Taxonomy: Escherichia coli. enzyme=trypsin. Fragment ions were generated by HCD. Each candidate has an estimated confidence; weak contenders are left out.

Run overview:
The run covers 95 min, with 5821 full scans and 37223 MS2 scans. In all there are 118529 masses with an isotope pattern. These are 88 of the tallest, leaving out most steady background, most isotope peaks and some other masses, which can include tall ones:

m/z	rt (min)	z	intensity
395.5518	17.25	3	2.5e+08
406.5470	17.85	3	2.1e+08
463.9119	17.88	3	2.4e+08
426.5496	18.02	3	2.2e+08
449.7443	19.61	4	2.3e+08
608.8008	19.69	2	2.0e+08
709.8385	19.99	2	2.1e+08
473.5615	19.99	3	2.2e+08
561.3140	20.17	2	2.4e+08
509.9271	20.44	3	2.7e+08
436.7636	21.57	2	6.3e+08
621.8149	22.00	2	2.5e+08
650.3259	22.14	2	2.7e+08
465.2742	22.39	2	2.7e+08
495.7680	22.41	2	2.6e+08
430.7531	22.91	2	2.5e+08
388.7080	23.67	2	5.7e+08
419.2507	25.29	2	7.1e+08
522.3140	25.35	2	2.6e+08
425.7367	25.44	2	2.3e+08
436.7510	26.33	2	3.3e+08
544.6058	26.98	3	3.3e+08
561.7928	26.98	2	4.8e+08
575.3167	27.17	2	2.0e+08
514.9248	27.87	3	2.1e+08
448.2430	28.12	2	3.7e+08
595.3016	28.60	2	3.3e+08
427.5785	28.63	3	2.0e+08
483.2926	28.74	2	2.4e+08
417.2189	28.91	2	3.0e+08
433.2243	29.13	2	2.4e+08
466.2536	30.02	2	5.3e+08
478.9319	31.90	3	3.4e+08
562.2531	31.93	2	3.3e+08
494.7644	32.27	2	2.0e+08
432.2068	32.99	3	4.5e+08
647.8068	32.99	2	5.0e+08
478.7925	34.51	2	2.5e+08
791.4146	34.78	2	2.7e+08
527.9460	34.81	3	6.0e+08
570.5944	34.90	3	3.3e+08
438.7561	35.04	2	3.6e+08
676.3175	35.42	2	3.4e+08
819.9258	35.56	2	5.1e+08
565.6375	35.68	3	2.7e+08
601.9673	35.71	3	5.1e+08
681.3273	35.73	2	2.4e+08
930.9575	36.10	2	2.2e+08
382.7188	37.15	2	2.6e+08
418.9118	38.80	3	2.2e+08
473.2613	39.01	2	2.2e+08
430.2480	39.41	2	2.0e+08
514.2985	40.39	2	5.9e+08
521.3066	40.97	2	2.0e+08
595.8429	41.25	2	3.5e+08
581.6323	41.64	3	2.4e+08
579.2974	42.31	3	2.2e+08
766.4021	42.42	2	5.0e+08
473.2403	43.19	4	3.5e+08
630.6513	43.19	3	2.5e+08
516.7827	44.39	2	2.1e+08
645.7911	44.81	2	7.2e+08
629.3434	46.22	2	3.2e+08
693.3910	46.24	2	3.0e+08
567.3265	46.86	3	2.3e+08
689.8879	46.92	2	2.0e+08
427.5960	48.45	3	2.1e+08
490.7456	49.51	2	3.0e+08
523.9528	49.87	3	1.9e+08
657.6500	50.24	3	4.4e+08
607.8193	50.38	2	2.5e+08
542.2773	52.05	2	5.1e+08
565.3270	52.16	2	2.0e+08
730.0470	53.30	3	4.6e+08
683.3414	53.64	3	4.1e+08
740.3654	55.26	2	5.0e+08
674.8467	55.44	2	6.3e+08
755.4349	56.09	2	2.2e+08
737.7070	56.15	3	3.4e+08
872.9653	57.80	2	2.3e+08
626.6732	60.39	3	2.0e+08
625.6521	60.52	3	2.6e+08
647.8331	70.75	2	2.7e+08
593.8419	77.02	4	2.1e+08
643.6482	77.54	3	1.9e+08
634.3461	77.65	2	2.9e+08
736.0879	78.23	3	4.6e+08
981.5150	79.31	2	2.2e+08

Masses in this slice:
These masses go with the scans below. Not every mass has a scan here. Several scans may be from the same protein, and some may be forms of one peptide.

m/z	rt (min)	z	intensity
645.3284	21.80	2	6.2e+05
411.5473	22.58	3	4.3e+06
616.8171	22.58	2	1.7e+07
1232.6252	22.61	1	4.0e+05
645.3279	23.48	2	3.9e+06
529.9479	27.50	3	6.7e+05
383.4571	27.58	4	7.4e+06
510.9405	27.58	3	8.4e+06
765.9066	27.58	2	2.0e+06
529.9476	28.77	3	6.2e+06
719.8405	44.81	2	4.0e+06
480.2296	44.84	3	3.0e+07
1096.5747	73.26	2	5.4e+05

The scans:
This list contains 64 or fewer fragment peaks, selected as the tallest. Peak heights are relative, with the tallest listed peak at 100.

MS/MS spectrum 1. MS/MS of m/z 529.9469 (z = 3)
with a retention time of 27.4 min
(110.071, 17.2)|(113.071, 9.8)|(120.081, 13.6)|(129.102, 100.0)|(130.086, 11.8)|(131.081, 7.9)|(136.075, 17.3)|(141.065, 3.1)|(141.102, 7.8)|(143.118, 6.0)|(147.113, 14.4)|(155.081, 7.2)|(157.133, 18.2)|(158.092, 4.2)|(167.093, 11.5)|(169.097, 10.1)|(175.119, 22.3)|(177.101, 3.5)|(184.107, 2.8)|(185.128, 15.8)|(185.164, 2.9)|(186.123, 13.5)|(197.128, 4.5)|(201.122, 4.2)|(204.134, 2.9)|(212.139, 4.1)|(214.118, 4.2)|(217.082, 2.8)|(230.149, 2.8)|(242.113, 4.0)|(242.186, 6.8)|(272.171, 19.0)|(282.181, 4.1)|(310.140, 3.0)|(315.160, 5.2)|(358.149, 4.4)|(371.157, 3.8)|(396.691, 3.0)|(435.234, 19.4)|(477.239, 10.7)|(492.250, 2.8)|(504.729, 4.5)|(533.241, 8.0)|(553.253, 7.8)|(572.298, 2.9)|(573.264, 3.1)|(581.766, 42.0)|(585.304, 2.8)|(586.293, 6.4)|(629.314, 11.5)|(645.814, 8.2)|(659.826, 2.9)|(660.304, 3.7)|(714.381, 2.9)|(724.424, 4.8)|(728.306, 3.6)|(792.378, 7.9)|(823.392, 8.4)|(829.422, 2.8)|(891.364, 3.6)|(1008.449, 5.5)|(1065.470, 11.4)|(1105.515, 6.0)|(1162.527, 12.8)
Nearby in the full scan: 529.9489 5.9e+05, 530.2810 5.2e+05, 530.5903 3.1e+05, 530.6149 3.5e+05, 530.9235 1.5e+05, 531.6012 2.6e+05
Likeliest peptide: LALKPGSEYH[Carbamidomethyl]YPR [favoured]
Source protein: Hydrogenase-2 operon protein HybA (hybA, P0AAJ9), if the peptide is right
Explained peaks: [(581.77, "y9++"), (175.12, "y1"), (435.23, "y3"), (272.17, "y2"), (157.13, "a2"), (136.08, "immonium Y"), (110.07, "immonium H"), (185.13, "b2"), (1162.53, "y9"), (629.31, "y4"), (1065.47, "y8"), (645.81, "y10++"), (533.24, "y8++"), (792.38, "y5"), (155.08, "internal PG"), (242.19, "internal LK"), (1008.45, "y7"), (315.16, "y4++"), (504.73, "y7++"), (358.15, "internal YH[Carbamidomethyl]"), (158.09, "y1-NH3"), (282.18, "b6-NH3++"), (242.11, "internal PGS"), (371.16, "internal PGSE"), (396.69, "y5++"), (217.08, "internal SE"), (492.25, "y12+++")]

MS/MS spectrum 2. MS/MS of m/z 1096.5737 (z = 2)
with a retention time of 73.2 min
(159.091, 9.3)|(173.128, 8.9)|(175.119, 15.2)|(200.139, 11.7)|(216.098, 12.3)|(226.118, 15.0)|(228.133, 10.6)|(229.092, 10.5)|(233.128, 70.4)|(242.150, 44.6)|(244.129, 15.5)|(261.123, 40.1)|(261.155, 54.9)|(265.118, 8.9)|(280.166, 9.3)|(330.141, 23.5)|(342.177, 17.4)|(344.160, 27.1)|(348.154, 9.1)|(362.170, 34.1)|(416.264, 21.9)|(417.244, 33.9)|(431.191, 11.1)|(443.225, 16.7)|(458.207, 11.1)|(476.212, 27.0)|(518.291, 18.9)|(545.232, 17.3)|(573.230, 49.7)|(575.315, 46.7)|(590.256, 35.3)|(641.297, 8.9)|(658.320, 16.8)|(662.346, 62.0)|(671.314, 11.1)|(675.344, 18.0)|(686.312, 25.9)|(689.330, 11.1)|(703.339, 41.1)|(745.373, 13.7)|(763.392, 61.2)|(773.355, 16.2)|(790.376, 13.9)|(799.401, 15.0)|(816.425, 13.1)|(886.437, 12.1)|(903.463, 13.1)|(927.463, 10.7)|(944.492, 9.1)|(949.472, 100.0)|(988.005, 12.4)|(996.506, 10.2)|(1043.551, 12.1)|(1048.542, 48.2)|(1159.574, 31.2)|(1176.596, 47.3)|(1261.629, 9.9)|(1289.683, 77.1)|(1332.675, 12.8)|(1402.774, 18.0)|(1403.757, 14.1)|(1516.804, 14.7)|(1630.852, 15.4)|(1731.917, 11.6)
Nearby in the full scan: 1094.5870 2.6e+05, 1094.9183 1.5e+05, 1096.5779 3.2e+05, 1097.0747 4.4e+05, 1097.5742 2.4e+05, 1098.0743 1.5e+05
Likeliest peptide: LSPYTNNIIQVWTSGTGVNK [secure]
Source protein: Hydrogenase-2 operon protein HybA (hybA, P0AAJ9)
Explained peaks: [(949.47, "y9"), (1289.68, "y12"), (233.13, "internal PY-CO"), (662.35, "y7"), (763.39, "y8"), (261.16, "y2"), (1048.54, "y10"), (1176.60, "y11"), (575.32, "y6"), (242.15, "internal IQ"), (703.34, "internal PYTNNI"), (261.12, "internal PY"), (590.26, "internal PYTNN"), (362.17, "internal PYT"), (417.24, "y4"), (1159.57, "y11-NH3"), (344.16, "internal PYT-H2O"), (476.21, "internal PYTN"), (330.14, "internal TNN"), (518.29, "y5"), (1402.77, "y13"), (342.18, "internal NNI"), (658.32, "b6-H2O"), (443.23, "b4-H2O"), (244.13, "y2-NH3"), (1630.85, "y15"), (1516.80, "y14"), (790.38, "b7"), (903.46, "b8"), (988.01, "y18-NH3++"), (216.10, "internal TN"), (886.44, "b8-NH3"), (200.14, "internal NI-CO"), (1731.92, "y16"), (228.13, "internal NI"), (229.09, "internal NN"), (996.51, "y18++"), (159.09, "immonium W"), (280.17, "b3-H2O"), (348.15, "internal SPY"), (265.12, "internal YT"), (173.13, "a2")]

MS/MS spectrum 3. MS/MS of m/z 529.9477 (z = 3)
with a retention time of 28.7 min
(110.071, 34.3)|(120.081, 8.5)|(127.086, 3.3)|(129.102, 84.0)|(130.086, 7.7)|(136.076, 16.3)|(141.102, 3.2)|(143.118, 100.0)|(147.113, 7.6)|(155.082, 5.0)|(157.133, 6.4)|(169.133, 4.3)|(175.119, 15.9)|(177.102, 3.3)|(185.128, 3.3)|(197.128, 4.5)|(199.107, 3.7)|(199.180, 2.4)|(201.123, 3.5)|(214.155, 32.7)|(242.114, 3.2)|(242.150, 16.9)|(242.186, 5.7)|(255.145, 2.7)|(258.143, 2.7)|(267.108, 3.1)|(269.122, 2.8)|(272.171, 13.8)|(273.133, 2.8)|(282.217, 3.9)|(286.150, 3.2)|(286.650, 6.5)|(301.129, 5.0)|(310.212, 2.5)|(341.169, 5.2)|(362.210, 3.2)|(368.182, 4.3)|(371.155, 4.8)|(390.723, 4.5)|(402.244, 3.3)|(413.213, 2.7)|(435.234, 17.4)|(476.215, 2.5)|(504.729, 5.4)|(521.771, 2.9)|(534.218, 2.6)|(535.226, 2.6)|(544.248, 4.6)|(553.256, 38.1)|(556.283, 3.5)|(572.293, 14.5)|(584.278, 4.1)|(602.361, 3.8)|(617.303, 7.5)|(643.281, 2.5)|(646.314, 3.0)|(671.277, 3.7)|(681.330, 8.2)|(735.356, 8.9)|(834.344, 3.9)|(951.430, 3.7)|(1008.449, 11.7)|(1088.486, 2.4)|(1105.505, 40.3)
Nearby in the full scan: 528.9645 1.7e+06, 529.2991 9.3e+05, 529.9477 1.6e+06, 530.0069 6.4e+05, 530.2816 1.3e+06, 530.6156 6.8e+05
Likeliest peptide: [Carbamidomethyl]-LALKPGSEYHYPR [favoured]
Source protein: Hydrogenase-2 operon protein HybA (hybA, P0AAJ9), if the peptide is right
Explained peaks: [(143.12, "a1"), (1105.51, "y9"), (553.26, "y9++"), (110.07, "immonium H"), (214.16, "a2"), (435.23, "y3"), (242.15, "b2"), (136.08, "immonium Y"), (175.12, "y1"), (572.29, "y4"), (272.17, "y2"), (1008.45, "y8"), (735.36, "y5"), (617.30, "y10++"), (286.65, "y4++"), (157.13, "internal AL-CO"), (242.19, "internal LK"), (504.73, "y8++"), (301.13, "internal YH"), (155.08, "internal PG"), (371.16, "internal PGSE"), (544.25, "y9-H2O++"), (368.18, "y5++"), (951.43, "y7"), (671.28, "internal PGSEYH"), (185.13, "internal AL"), (127.09, "internal PG-CO"), (242.11, "internal PGS"), (273.13, "internal YH-CO"), (255.15, "y2-NH3"), (534.22, "internal PGSEY"), (476.22, "y7++"), (1088.49, "y9-NH3")]

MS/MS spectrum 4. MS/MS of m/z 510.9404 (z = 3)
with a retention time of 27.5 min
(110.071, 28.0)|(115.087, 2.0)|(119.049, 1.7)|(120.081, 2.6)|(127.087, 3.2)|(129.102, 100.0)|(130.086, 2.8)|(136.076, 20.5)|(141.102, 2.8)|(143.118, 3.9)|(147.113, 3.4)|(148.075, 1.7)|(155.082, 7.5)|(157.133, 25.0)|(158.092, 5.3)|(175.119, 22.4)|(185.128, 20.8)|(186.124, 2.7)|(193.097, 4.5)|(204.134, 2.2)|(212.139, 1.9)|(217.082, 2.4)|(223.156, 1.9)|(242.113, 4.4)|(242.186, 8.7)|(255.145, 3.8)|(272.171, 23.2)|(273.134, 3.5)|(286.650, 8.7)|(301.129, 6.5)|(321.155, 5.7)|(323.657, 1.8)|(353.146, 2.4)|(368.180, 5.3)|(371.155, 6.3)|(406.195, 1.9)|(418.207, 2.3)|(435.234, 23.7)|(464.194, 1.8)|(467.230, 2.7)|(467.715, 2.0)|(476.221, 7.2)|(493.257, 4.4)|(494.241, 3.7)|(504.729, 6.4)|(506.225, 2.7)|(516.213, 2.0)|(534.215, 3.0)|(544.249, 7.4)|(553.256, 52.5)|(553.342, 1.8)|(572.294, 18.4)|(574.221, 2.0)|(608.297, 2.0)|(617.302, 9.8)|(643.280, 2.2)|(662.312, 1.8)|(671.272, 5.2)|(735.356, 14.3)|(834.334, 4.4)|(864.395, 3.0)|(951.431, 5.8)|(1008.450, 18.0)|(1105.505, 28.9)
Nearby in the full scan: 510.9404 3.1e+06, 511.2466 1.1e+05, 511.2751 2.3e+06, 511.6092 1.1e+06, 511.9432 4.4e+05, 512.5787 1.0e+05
Likeliest peptide: LALKPGSEYHYPR [secure]
Source protein: Hydrogenase-2 operon protein HybA (hybA, P0AAJ9)
Explained peaks: [(553.26, "y9++"), (1105.51, "y9"), (110.07, "immonium H"), (157.13, "a2"), (435.23, "y3"), (272.17, "y2"), (175.12, "y1"), (185.13, "b2"), (136.08, "immonium Y"), (572.29, "y4"), (1008.45, "y8"), (735.36, "y5"), (617.30, "y10++"), (286.65, "y4++"), (242.19, "internal LK"), (155.08, "internal PG"), (544.25, "y9-H2O++"), (476.22, "y7++"), (301.13, "internal YH"), (504.73, "y8++"), (371.16, "internal PGSE"), (951.43, "y7"), (368.18, "y5++"), (158.09, "y1-NH3"), (671.27, "internal PGSEYH"), (242.11, "internal PGS"), (255.15, "y2-NH3"), (273.13, "internal YH-CO"), (127.09, "internal PG-CO"), (534.22, "internal PGSEY"), (864.40, "y6"), (217.08, "internal SE"), (418.21, "y3-NH3"), (608.30, "y10-H2O++"), (464.19, "internal YHY")]

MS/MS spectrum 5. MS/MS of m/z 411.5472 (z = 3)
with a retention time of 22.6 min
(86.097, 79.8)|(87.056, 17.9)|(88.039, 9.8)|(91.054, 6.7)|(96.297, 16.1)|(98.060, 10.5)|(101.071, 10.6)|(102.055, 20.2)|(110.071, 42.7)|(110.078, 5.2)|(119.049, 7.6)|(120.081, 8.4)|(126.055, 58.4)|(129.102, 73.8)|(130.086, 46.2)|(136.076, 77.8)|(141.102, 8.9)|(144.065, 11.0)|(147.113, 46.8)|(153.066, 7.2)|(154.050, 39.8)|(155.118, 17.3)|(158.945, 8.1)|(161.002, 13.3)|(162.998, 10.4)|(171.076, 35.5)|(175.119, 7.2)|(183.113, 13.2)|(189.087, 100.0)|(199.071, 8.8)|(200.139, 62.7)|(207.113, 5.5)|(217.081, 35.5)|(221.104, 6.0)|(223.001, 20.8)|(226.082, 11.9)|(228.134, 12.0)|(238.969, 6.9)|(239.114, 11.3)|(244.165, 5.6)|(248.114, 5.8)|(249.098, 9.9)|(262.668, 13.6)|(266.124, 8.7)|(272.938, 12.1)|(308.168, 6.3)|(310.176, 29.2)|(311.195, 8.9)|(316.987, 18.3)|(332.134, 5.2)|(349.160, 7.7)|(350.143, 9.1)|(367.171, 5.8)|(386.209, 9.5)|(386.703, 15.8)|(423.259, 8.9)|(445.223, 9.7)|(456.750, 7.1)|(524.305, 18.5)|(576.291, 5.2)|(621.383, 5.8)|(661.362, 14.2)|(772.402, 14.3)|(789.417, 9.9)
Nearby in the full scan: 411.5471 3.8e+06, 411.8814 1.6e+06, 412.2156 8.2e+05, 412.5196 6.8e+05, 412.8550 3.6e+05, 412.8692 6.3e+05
Likeliest peptide: SENIQHTLYK [secure]
Source protein: Hydrogenase-2 operon protein HybA (hybA, P0AAJ9)
Explained peaks: [(189.09, "a2"), (86.10, "immonium L/I"), (136.08, "immonium Y"), (129.10, "y1-H2O"), (200.14, "internal NI-CO"), (147.11, "y1"), (130.09, "y1-NH3"), (110.07, "immonium H"), (217.08, "b2"), (310.18, "y2"), (102.06, "immonium E"), (524.31, "y4"), (87.06, "immonium N"), (386.70, "y6-NH3++"), (772.40, "y6-NH3"), (661.36, "y5"), (228.13, "internal NI"), (239.11, "internal HT"), (101.07, "immonium Q"), (789.42, "y6"), (386.21, "y6-H2O++"), (423.26, "y3"), (199.07, "b2-H2O"), (266.12, "internal QH"), (349.16, "internal QHT-H2O"), (221.10, "internal HT-H2O"), (367.17, "internal QHT")]

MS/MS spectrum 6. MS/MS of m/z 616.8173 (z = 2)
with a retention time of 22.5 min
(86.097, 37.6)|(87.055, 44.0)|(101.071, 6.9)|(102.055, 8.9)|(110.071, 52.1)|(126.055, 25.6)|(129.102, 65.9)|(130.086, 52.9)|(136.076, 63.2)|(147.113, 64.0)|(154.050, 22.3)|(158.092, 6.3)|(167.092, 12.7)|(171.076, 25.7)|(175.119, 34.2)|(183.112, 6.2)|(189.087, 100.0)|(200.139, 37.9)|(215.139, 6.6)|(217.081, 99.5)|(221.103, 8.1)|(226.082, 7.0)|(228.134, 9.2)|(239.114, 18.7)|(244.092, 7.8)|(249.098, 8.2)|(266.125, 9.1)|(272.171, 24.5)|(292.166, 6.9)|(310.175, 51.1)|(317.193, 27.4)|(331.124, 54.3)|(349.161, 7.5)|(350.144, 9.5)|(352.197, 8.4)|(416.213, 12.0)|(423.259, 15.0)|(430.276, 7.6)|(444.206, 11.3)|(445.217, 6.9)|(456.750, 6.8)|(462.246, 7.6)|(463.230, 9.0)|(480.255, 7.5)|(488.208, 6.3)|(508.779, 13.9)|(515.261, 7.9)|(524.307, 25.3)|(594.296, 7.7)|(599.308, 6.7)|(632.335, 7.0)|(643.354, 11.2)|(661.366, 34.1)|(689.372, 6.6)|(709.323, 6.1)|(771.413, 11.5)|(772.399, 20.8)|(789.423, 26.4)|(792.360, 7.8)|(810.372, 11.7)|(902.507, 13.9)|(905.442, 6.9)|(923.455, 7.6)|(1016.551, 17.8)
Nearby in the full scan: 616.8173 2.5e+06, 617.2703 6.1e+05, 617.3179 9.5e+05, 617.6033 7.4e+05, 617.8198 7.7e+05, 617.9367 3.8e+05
Same neutral mass as scan 5, at another charge and at about the same time. Shared peaks include scan 5's b2, y1, y2, y3, y4, y5 and y6.
Likeliest peptide: SENIQHTLYK [secure]
Source protein: Hydrogenase-2 operon protein HybA (hybA, P0AAJ9)
Explained peaks: [(189.09, "a2"), (217.08, "b2"), (129.10, "y1-H2O"), (147.11, "y1"), (136.08, "immonium Y"), (331.12, "b3"), (130.09, "y1-NH3"), (110.07, "immonium H"), (310.18, "y2"), (87.06, "immonium N"), (200.14, "internal NI-CO"), (86.10, "immonium L/I"), (661.37, "y5"), (789.42, "y6"), (524.31, "y4"), (772.40, "y6-NH3"), (239.11, "internal HT"), (1016.55, "y8"), (423.26, "y3"), (508.78, "y8++"), (902.51, "y7"), (416.21, "a4"), (810.37, "b7"), (771.41, "y6-H2O"), (444.21, "b4"), (643.35, "y5-H2O"), (228.13, "internal NI"), (266.13, "internal QH"), (102.06, "immonium E"), (352.20, "internal HTL"), (221.10, "internal HT-H2O"), (515.26, "internal HTLY"), (792.36, "b7-H2O"), (244.09, "internal EN"), (923.46, "b8"), (480.26, "internal IQHT"), (226.08, "internal EN-H2O"), (101.07, "immonium Q"), (292.17, "y2-H2O"), (905.44, "b8-H2O"), (215.14, "internal TL"), (709.32, "b6")]

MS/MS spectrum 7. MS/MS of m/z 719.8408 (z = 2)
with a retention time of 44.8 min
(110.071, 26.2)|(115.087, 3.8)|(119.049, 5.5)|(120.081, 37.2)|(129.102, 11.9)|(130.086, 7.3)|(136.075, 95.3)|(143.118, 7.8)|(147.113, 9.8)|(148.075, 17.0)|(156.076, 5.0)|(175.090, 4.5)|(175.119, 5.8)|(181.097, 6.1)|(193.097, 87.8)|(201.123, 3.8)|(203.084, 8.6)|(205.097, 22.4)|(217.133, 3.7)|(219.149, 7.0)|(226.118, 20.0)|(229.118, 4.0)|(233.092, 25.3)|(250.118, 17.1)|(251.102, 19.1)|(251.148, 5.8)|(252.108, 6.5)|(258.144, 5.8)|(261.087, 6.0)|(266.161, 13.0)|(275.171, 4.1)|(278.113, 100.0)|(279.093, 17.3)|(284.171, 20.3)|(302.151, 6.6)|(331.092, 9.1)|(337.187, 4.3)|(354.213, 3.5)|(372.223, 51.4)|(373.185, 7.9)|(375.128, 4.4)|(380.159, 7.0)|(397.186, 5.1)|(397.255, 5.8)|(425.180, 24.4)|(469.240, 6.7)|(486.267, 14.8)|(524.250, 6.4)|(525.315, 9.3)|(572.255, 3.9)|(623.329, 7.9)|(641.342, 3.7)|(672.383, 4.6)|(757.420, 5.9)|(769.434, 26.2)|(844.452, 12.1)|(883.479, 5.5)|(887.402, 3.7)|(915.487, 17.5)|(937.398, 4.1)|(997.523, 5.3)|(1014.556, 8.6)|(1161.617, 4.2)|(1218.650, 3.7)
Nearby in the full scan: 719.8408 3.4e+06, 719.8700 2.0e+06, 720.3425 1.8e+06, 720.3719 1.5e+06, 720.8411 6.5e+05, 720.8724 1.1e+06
Likeliest peptide: YDYNNPFGALHK [secure]
Source protein: Hydrogenase-2 operon protein HybA (hybA, P0AAJ9)
Explained peaks: [(136.08, "immonium Y"), (120.08, "immonium F"), (110.07, "immonium H"), (769.43, "y7"), (284.17, "y2"), (251.10, "a2"), (486.27, "internal PFGAL"), (266.16, "y2-H2O"), (129.10, "y1-H2O"), (147.11, "y1"), (525.32, "y5"), (373.19, "internal PFGA"), (623.33, "internal PFGALH"), (130.09, "y1-NH3"), (302.15, "internal PFG"), (261.09, "b2-H2O"), (397.26, "y3"), (883.48, "y8"), (997.52, "y9"), (672.38, "y6")]

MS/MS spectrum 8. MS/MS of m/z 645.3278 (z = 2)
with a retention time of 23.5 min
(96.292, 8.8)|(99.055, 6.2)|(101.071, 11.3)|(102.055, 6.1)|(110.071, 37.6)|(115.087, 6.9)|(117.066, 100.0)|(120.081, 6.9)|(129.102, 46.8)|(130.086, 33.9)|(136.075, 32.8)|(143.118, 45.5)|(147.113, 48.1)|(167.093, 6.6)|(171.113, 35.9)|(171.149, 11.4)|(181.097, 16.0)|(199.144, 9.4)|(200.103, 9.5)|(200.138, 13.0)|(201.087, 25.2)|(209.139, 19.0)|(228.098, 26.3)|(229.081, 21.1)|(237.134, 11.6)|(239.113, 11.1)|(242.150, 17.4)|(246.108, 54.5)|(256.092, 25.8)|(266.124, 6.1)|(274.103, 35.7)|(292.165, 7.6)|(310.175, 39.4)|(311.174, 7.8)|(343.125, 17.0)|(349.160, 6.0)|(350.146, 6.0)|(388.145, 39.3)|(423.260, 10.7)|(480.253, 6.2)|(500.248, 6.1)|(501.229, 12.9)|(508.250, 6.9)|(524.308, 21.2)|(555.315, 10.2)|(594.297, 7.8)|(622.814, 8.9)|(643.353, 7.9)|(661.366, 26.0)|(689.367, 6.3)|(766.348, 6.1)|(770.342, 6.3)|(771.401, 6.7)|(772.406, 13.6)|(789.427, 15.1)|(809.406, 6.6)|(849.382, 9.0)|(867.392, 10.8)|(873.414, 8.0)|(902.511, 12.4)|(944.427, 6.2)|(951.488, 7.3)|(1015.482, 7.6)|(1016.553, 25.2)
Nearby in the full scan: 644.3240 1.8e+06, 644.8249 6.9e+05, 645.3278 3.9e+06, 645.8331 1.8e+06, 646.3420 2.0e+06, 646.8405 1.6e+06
Compared with scan 6, the neutral mass is about 57.02 Da heavier. The peaks in common include that scan's y1, y2, y3, y4, y5, y6, y7 and y8. Moved by the same mass: scan 6's b2 to 274.10, b3 to 388.15, b4 to 501.23, b6 to 766.35, b7 to 867.39.
Likeliest peptide: [Carbamidomethyl]-SENIQHTLYK [favoured]
Source protein: Hydrogenase-2 operon protein HybA (hybA, P0AAJ9), if the peptide is right
Explained peaks: [(117.07, "a1"), (246.11, "a2"), (147.11, "y1"), (129.10, "y1-H2O"), (310.18, "y2"), (388.15, "b3"), (110.07, "immonium H"), (274.10, "b2"), (130.09, "y1-NH3"), (136.08, "immonium Y"), (661.37, "y5"), (256.09, "b2-H2O"), (1016.55, "y8"), (524.31, "y4"), (242.15, "internal IQ"), (789.43, "y6"), (772.41, "y6-NH3"), (501.23, "b4"), (902.51, "y7"), (101.07, "immonium Q"), (239.11, "internal HT"), (867.39, "b7"), (423.26, "y3"), (849.38, "b7-H2O"), (643.35, "y5-H2O"), (292.17, "y2-H2O"), (480.25, "internal IQHT"), (266.12, "internal QH"), (102.06, "immonium E"), (766.35, "b6")]

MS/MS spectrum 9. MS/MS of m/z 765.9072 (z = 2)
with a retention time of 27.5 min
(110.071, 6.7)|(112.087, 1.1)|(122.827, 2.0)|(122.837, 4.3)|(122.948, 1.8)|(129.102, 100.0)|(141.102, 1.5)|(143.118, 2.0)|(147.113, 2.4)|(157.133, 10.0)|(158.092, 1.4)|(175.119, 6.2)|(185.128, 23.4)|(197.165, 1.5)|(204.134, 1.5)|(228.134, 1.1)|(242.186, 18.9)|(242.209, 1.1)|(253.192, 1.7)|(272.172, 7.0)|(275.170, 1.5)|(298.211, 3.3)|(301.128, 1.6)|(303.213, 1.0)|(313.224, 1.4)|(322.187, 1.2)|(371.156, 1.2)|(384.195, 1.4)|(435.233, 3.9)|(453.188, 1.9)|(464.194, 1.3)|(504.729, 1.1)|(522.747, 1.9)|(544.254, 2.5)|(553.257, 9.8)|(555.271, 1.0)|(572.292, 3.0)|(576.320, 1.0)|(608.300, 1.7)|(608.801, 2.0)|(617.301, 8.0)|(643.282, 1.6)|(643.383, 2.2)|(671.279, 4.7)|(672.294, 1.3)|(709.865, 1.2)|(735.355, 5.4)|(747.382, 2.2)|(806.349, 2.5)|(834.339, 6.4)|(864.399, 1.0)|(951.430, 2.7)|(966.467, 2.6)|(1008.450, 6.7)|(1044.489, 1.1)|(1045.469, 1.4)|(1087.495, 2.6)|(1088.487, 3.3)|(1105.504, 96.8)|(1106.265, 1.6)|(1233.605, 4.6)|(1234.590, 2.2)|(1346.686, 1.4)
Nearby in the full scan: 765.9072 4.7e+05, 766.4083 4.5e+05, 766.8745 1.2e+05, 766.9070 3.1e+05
The same neutral mass as scan 4, in a different charge state and at about the same time. Shared peaks include scan 4's y5, y6, y7, y8, y8++, y9, y9++ and y10++.
Likeliest peptide: LALKPGSEYHYPR [secure]
Source protein: Hydrogenase-2 operon protein HybA (hybA, P0AAJ9)
Explained peaks: [(1105.50, "y9"), (185.13, "b2"), (242.19, "internal LK"), (157.13, "a2"), (553.26, "y9++"), (617.30, "y10++"), (272.17, "y2"), (110.07, "immonium H"), (1008.45, "y8"), (175.12, "y1"), (735.36, "y5"), (671.28, "internal PGSEYH"), (1233.61, "y10"), (435.23, "y3"), (298.21, "b3"), (1088.49, "y9-NH3"), (572.29, "y4"), (951.43, "y7"), (1087.50, "y9-H2O"), (544.25, "y9-H2O++"), (608.80, "y10-H2O++ iso1"), (608.30, "y10-H2O++"), (301.13, "internal YH"), (313.22, "internal ALK"), (1346.69, "y11"), (158.09, "y1-NH3"), (464.19, "internal YHY"), (371.16, "internal PGSE"), (112.09, "immonium R-NH3"), (504.73, "y8++"), (555.27, "y4-NH3"), (864.40, "y6")]

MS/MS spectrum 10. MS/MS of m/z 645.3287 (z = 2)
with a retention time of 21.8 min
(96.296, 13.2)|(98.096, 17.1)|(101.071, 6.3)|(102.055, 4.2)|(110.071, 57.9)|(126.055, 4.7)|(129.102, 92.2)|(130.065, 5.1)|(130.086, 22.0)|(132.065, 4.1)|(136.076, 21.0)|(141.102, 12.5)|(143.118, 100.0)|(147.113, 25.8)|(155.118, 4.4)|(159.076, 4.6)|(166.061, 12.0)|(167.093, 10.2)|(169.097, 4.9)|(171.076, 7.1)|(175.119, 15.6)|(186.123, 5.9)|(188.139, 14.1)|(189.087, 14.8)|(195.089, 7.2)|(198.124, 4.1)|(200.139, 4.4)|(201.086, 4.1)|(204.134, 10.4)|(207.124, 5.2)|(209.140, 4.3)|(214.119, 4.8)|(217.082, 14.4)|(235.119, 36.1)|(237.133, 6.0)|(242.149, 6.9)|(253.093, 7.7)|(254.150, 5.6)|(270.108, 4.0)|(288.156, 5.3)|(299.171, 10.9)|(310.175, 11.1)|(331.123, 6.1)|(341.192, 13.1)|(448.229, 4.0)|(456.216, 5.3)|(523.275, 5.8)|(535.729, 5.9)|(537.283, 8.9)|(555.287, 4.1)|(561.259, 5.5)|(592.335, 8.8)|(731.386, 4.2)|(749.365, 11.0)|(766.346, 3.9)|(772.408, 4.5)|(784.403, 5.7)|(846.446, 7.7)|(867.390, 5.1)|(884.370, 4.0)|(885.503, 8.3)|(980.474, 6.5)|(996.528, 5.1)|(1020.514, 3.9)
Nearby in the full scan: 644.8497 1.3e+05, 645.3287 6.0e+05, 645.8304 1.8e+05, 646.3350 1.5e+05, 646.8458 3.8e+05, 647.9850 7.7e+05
Against scan 6, this peptide measures about 57.02 Da heavier. Shared peaks include that scan's b2, b3, y1 and y2. Shifted by that mass, divided by the ion's charge: scan 6's b6 to 766.35, b7 to 867.39, b8 to 980.47, y6 to 846.45, y8++ to 537.28.
Likeliest peptide: SENIQH[Carbamidomethyl]TLYK [favoured]
Source protein: Hydrogenase-2 operon protein HybA (hybA, P0AAJ9), if the peptide is right
Explained peaks: [(129.10, "y1-H2O"), (110.07, "immonium H"), (147.11, "y1"), (130.09, "y1-NH3"), (136.08, "immonium Y"), (189.09, "a2"), (217.08, "b2"), (310.18, "y2"), (537.28, "y8++"), (846.45, "y6"), (980.47, "b8"), (101.07, "immonium Q"), (331.12, "b3"), (867.39, "b7"), (102.06, "immonium E"), (766.35, "b6")]

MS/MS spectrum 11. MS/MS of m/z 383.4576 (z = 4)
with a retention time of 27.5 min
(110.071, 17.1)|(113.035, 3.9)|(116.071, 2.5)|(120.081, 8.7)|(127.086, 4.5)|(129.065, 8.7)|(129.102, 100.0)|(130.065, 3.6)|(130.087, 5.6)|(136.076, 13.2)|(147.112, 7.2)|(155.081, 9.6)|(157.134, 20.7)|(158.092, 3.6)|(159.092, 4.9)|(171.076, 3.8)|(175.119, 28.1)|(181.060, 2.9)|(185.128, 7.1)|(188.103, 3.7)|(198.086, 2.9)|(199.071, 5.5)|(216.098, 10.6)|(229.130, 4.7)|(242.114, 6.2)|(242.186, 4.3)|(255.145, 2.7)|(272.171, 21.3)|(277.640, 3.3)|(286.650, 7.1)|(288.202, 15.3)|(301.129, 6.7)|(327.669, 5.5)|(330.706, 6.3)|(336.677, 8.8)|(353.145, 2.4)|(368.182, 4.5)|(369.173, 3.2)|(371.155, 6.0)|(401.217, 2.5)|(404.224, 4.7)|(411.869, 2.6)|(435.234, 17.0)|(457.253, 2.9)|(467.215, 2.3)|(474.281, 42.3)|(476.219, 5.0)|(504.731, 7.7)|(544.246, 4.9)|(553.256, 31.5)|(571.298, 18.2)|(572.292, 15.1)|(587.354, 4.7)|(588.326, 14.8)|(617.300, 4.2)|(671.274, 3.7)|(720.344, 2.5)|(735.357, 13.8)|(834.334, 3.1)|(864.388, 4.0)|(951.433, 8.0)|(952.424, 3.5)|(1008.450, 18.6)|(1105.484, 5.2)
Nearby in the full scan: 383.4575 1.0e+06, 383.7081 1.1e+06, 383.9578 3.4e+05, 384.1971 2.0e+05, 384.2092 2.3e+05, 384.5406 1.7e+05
The same neutral mass as scan 9, in a different charge state and at about the same time. Recurring here: scan 9's y3, y4, y5, y7, y8, y8++, y9++ and y10++.
Likeliest peptide: LALKPGSEYHYPR [secure]
Source protein: Hydrogenase-2 operon protein HybA (hybA, P0AAJ9)
Explained peaks: [(553.26, "y9++"), (175.12, "y1"), (272.17, "y2"), (157.13, "a2"), (1008.45, "y8"), (110.07, "immonium H"), (435.23, "y3"), (572.29, "y4"), (735.36, "y5"), (136.08, "immonium Y"), (155.08, "internal PG"), (951.43, "y7"), (504.73, "y8++"), (286.65, "y4++"), (185.13, "b2"), (301.13, "internal YH"), (242.11, "internal PGS"), (371.16, "internal PGSE"), (476.22, "y7++"), (544.25, "y9-H2O++"), (368.18, "y5++"), (127.09, "internal PG-CO"), (242.19, "internal LK"), (617.30, "y10++"), (671.27, "internal PGSEYH"), (158.09, "y1-NH3"), (369.17, "y9+++"), (255.15, "y2-NH3"), (411.87, "y10+++"), (467.22, "y7-H2O++")]

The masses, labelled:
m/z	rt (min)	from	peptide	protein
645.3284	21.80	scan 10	SENIQH[Carbamidomethyl]TLYK (uncertain)	hybA, if the peptide is right
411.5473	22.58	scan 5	SENIQHTLYK	hybA
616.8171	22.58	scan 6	SENIQHTLYK	hybA
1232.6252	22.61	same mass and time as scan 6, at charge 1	SENIQHTLYK	hybA
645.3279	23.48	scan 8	[Carbamidomethyl]-SENIQHTLYK (uncertain)	hybA, if the peptide is right
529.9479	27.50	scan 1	LALKPGSEYH[Carbamidomethyl]YPR (uncertain)	hybA, if the peptide is right
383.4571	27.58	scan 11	LALKPGSEYHYPR	hybA
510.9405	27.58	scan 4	LALKPGSEYHYPR	hybA
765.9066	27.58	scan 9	LALKPGSEYHYPR	hybA
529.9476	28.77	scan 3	[Carbamidomethyl]-LALKPGSEYHYPR (uncertain)	hybA, if the peptide is right
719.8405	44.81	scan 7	YDYNNPFGALHK	hybA
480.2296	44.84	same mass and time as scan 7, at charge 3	YDYNNPFGALHK	hybA
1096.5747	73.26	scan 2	LSPYTNNIIQVWTSGTGVNK	hybA

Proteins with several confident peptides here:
- Scans 2, 4, 5, 6, 7, 9 and 11: 4 peptides of Hydrogenase-2 operon protein HybA (hybA, P0AAJ9). These scans cover residues 79-98, 162-173, 218-230 and 286-295 of its 328 residues. Scans 1, 3, 8 and 10 may belong here too.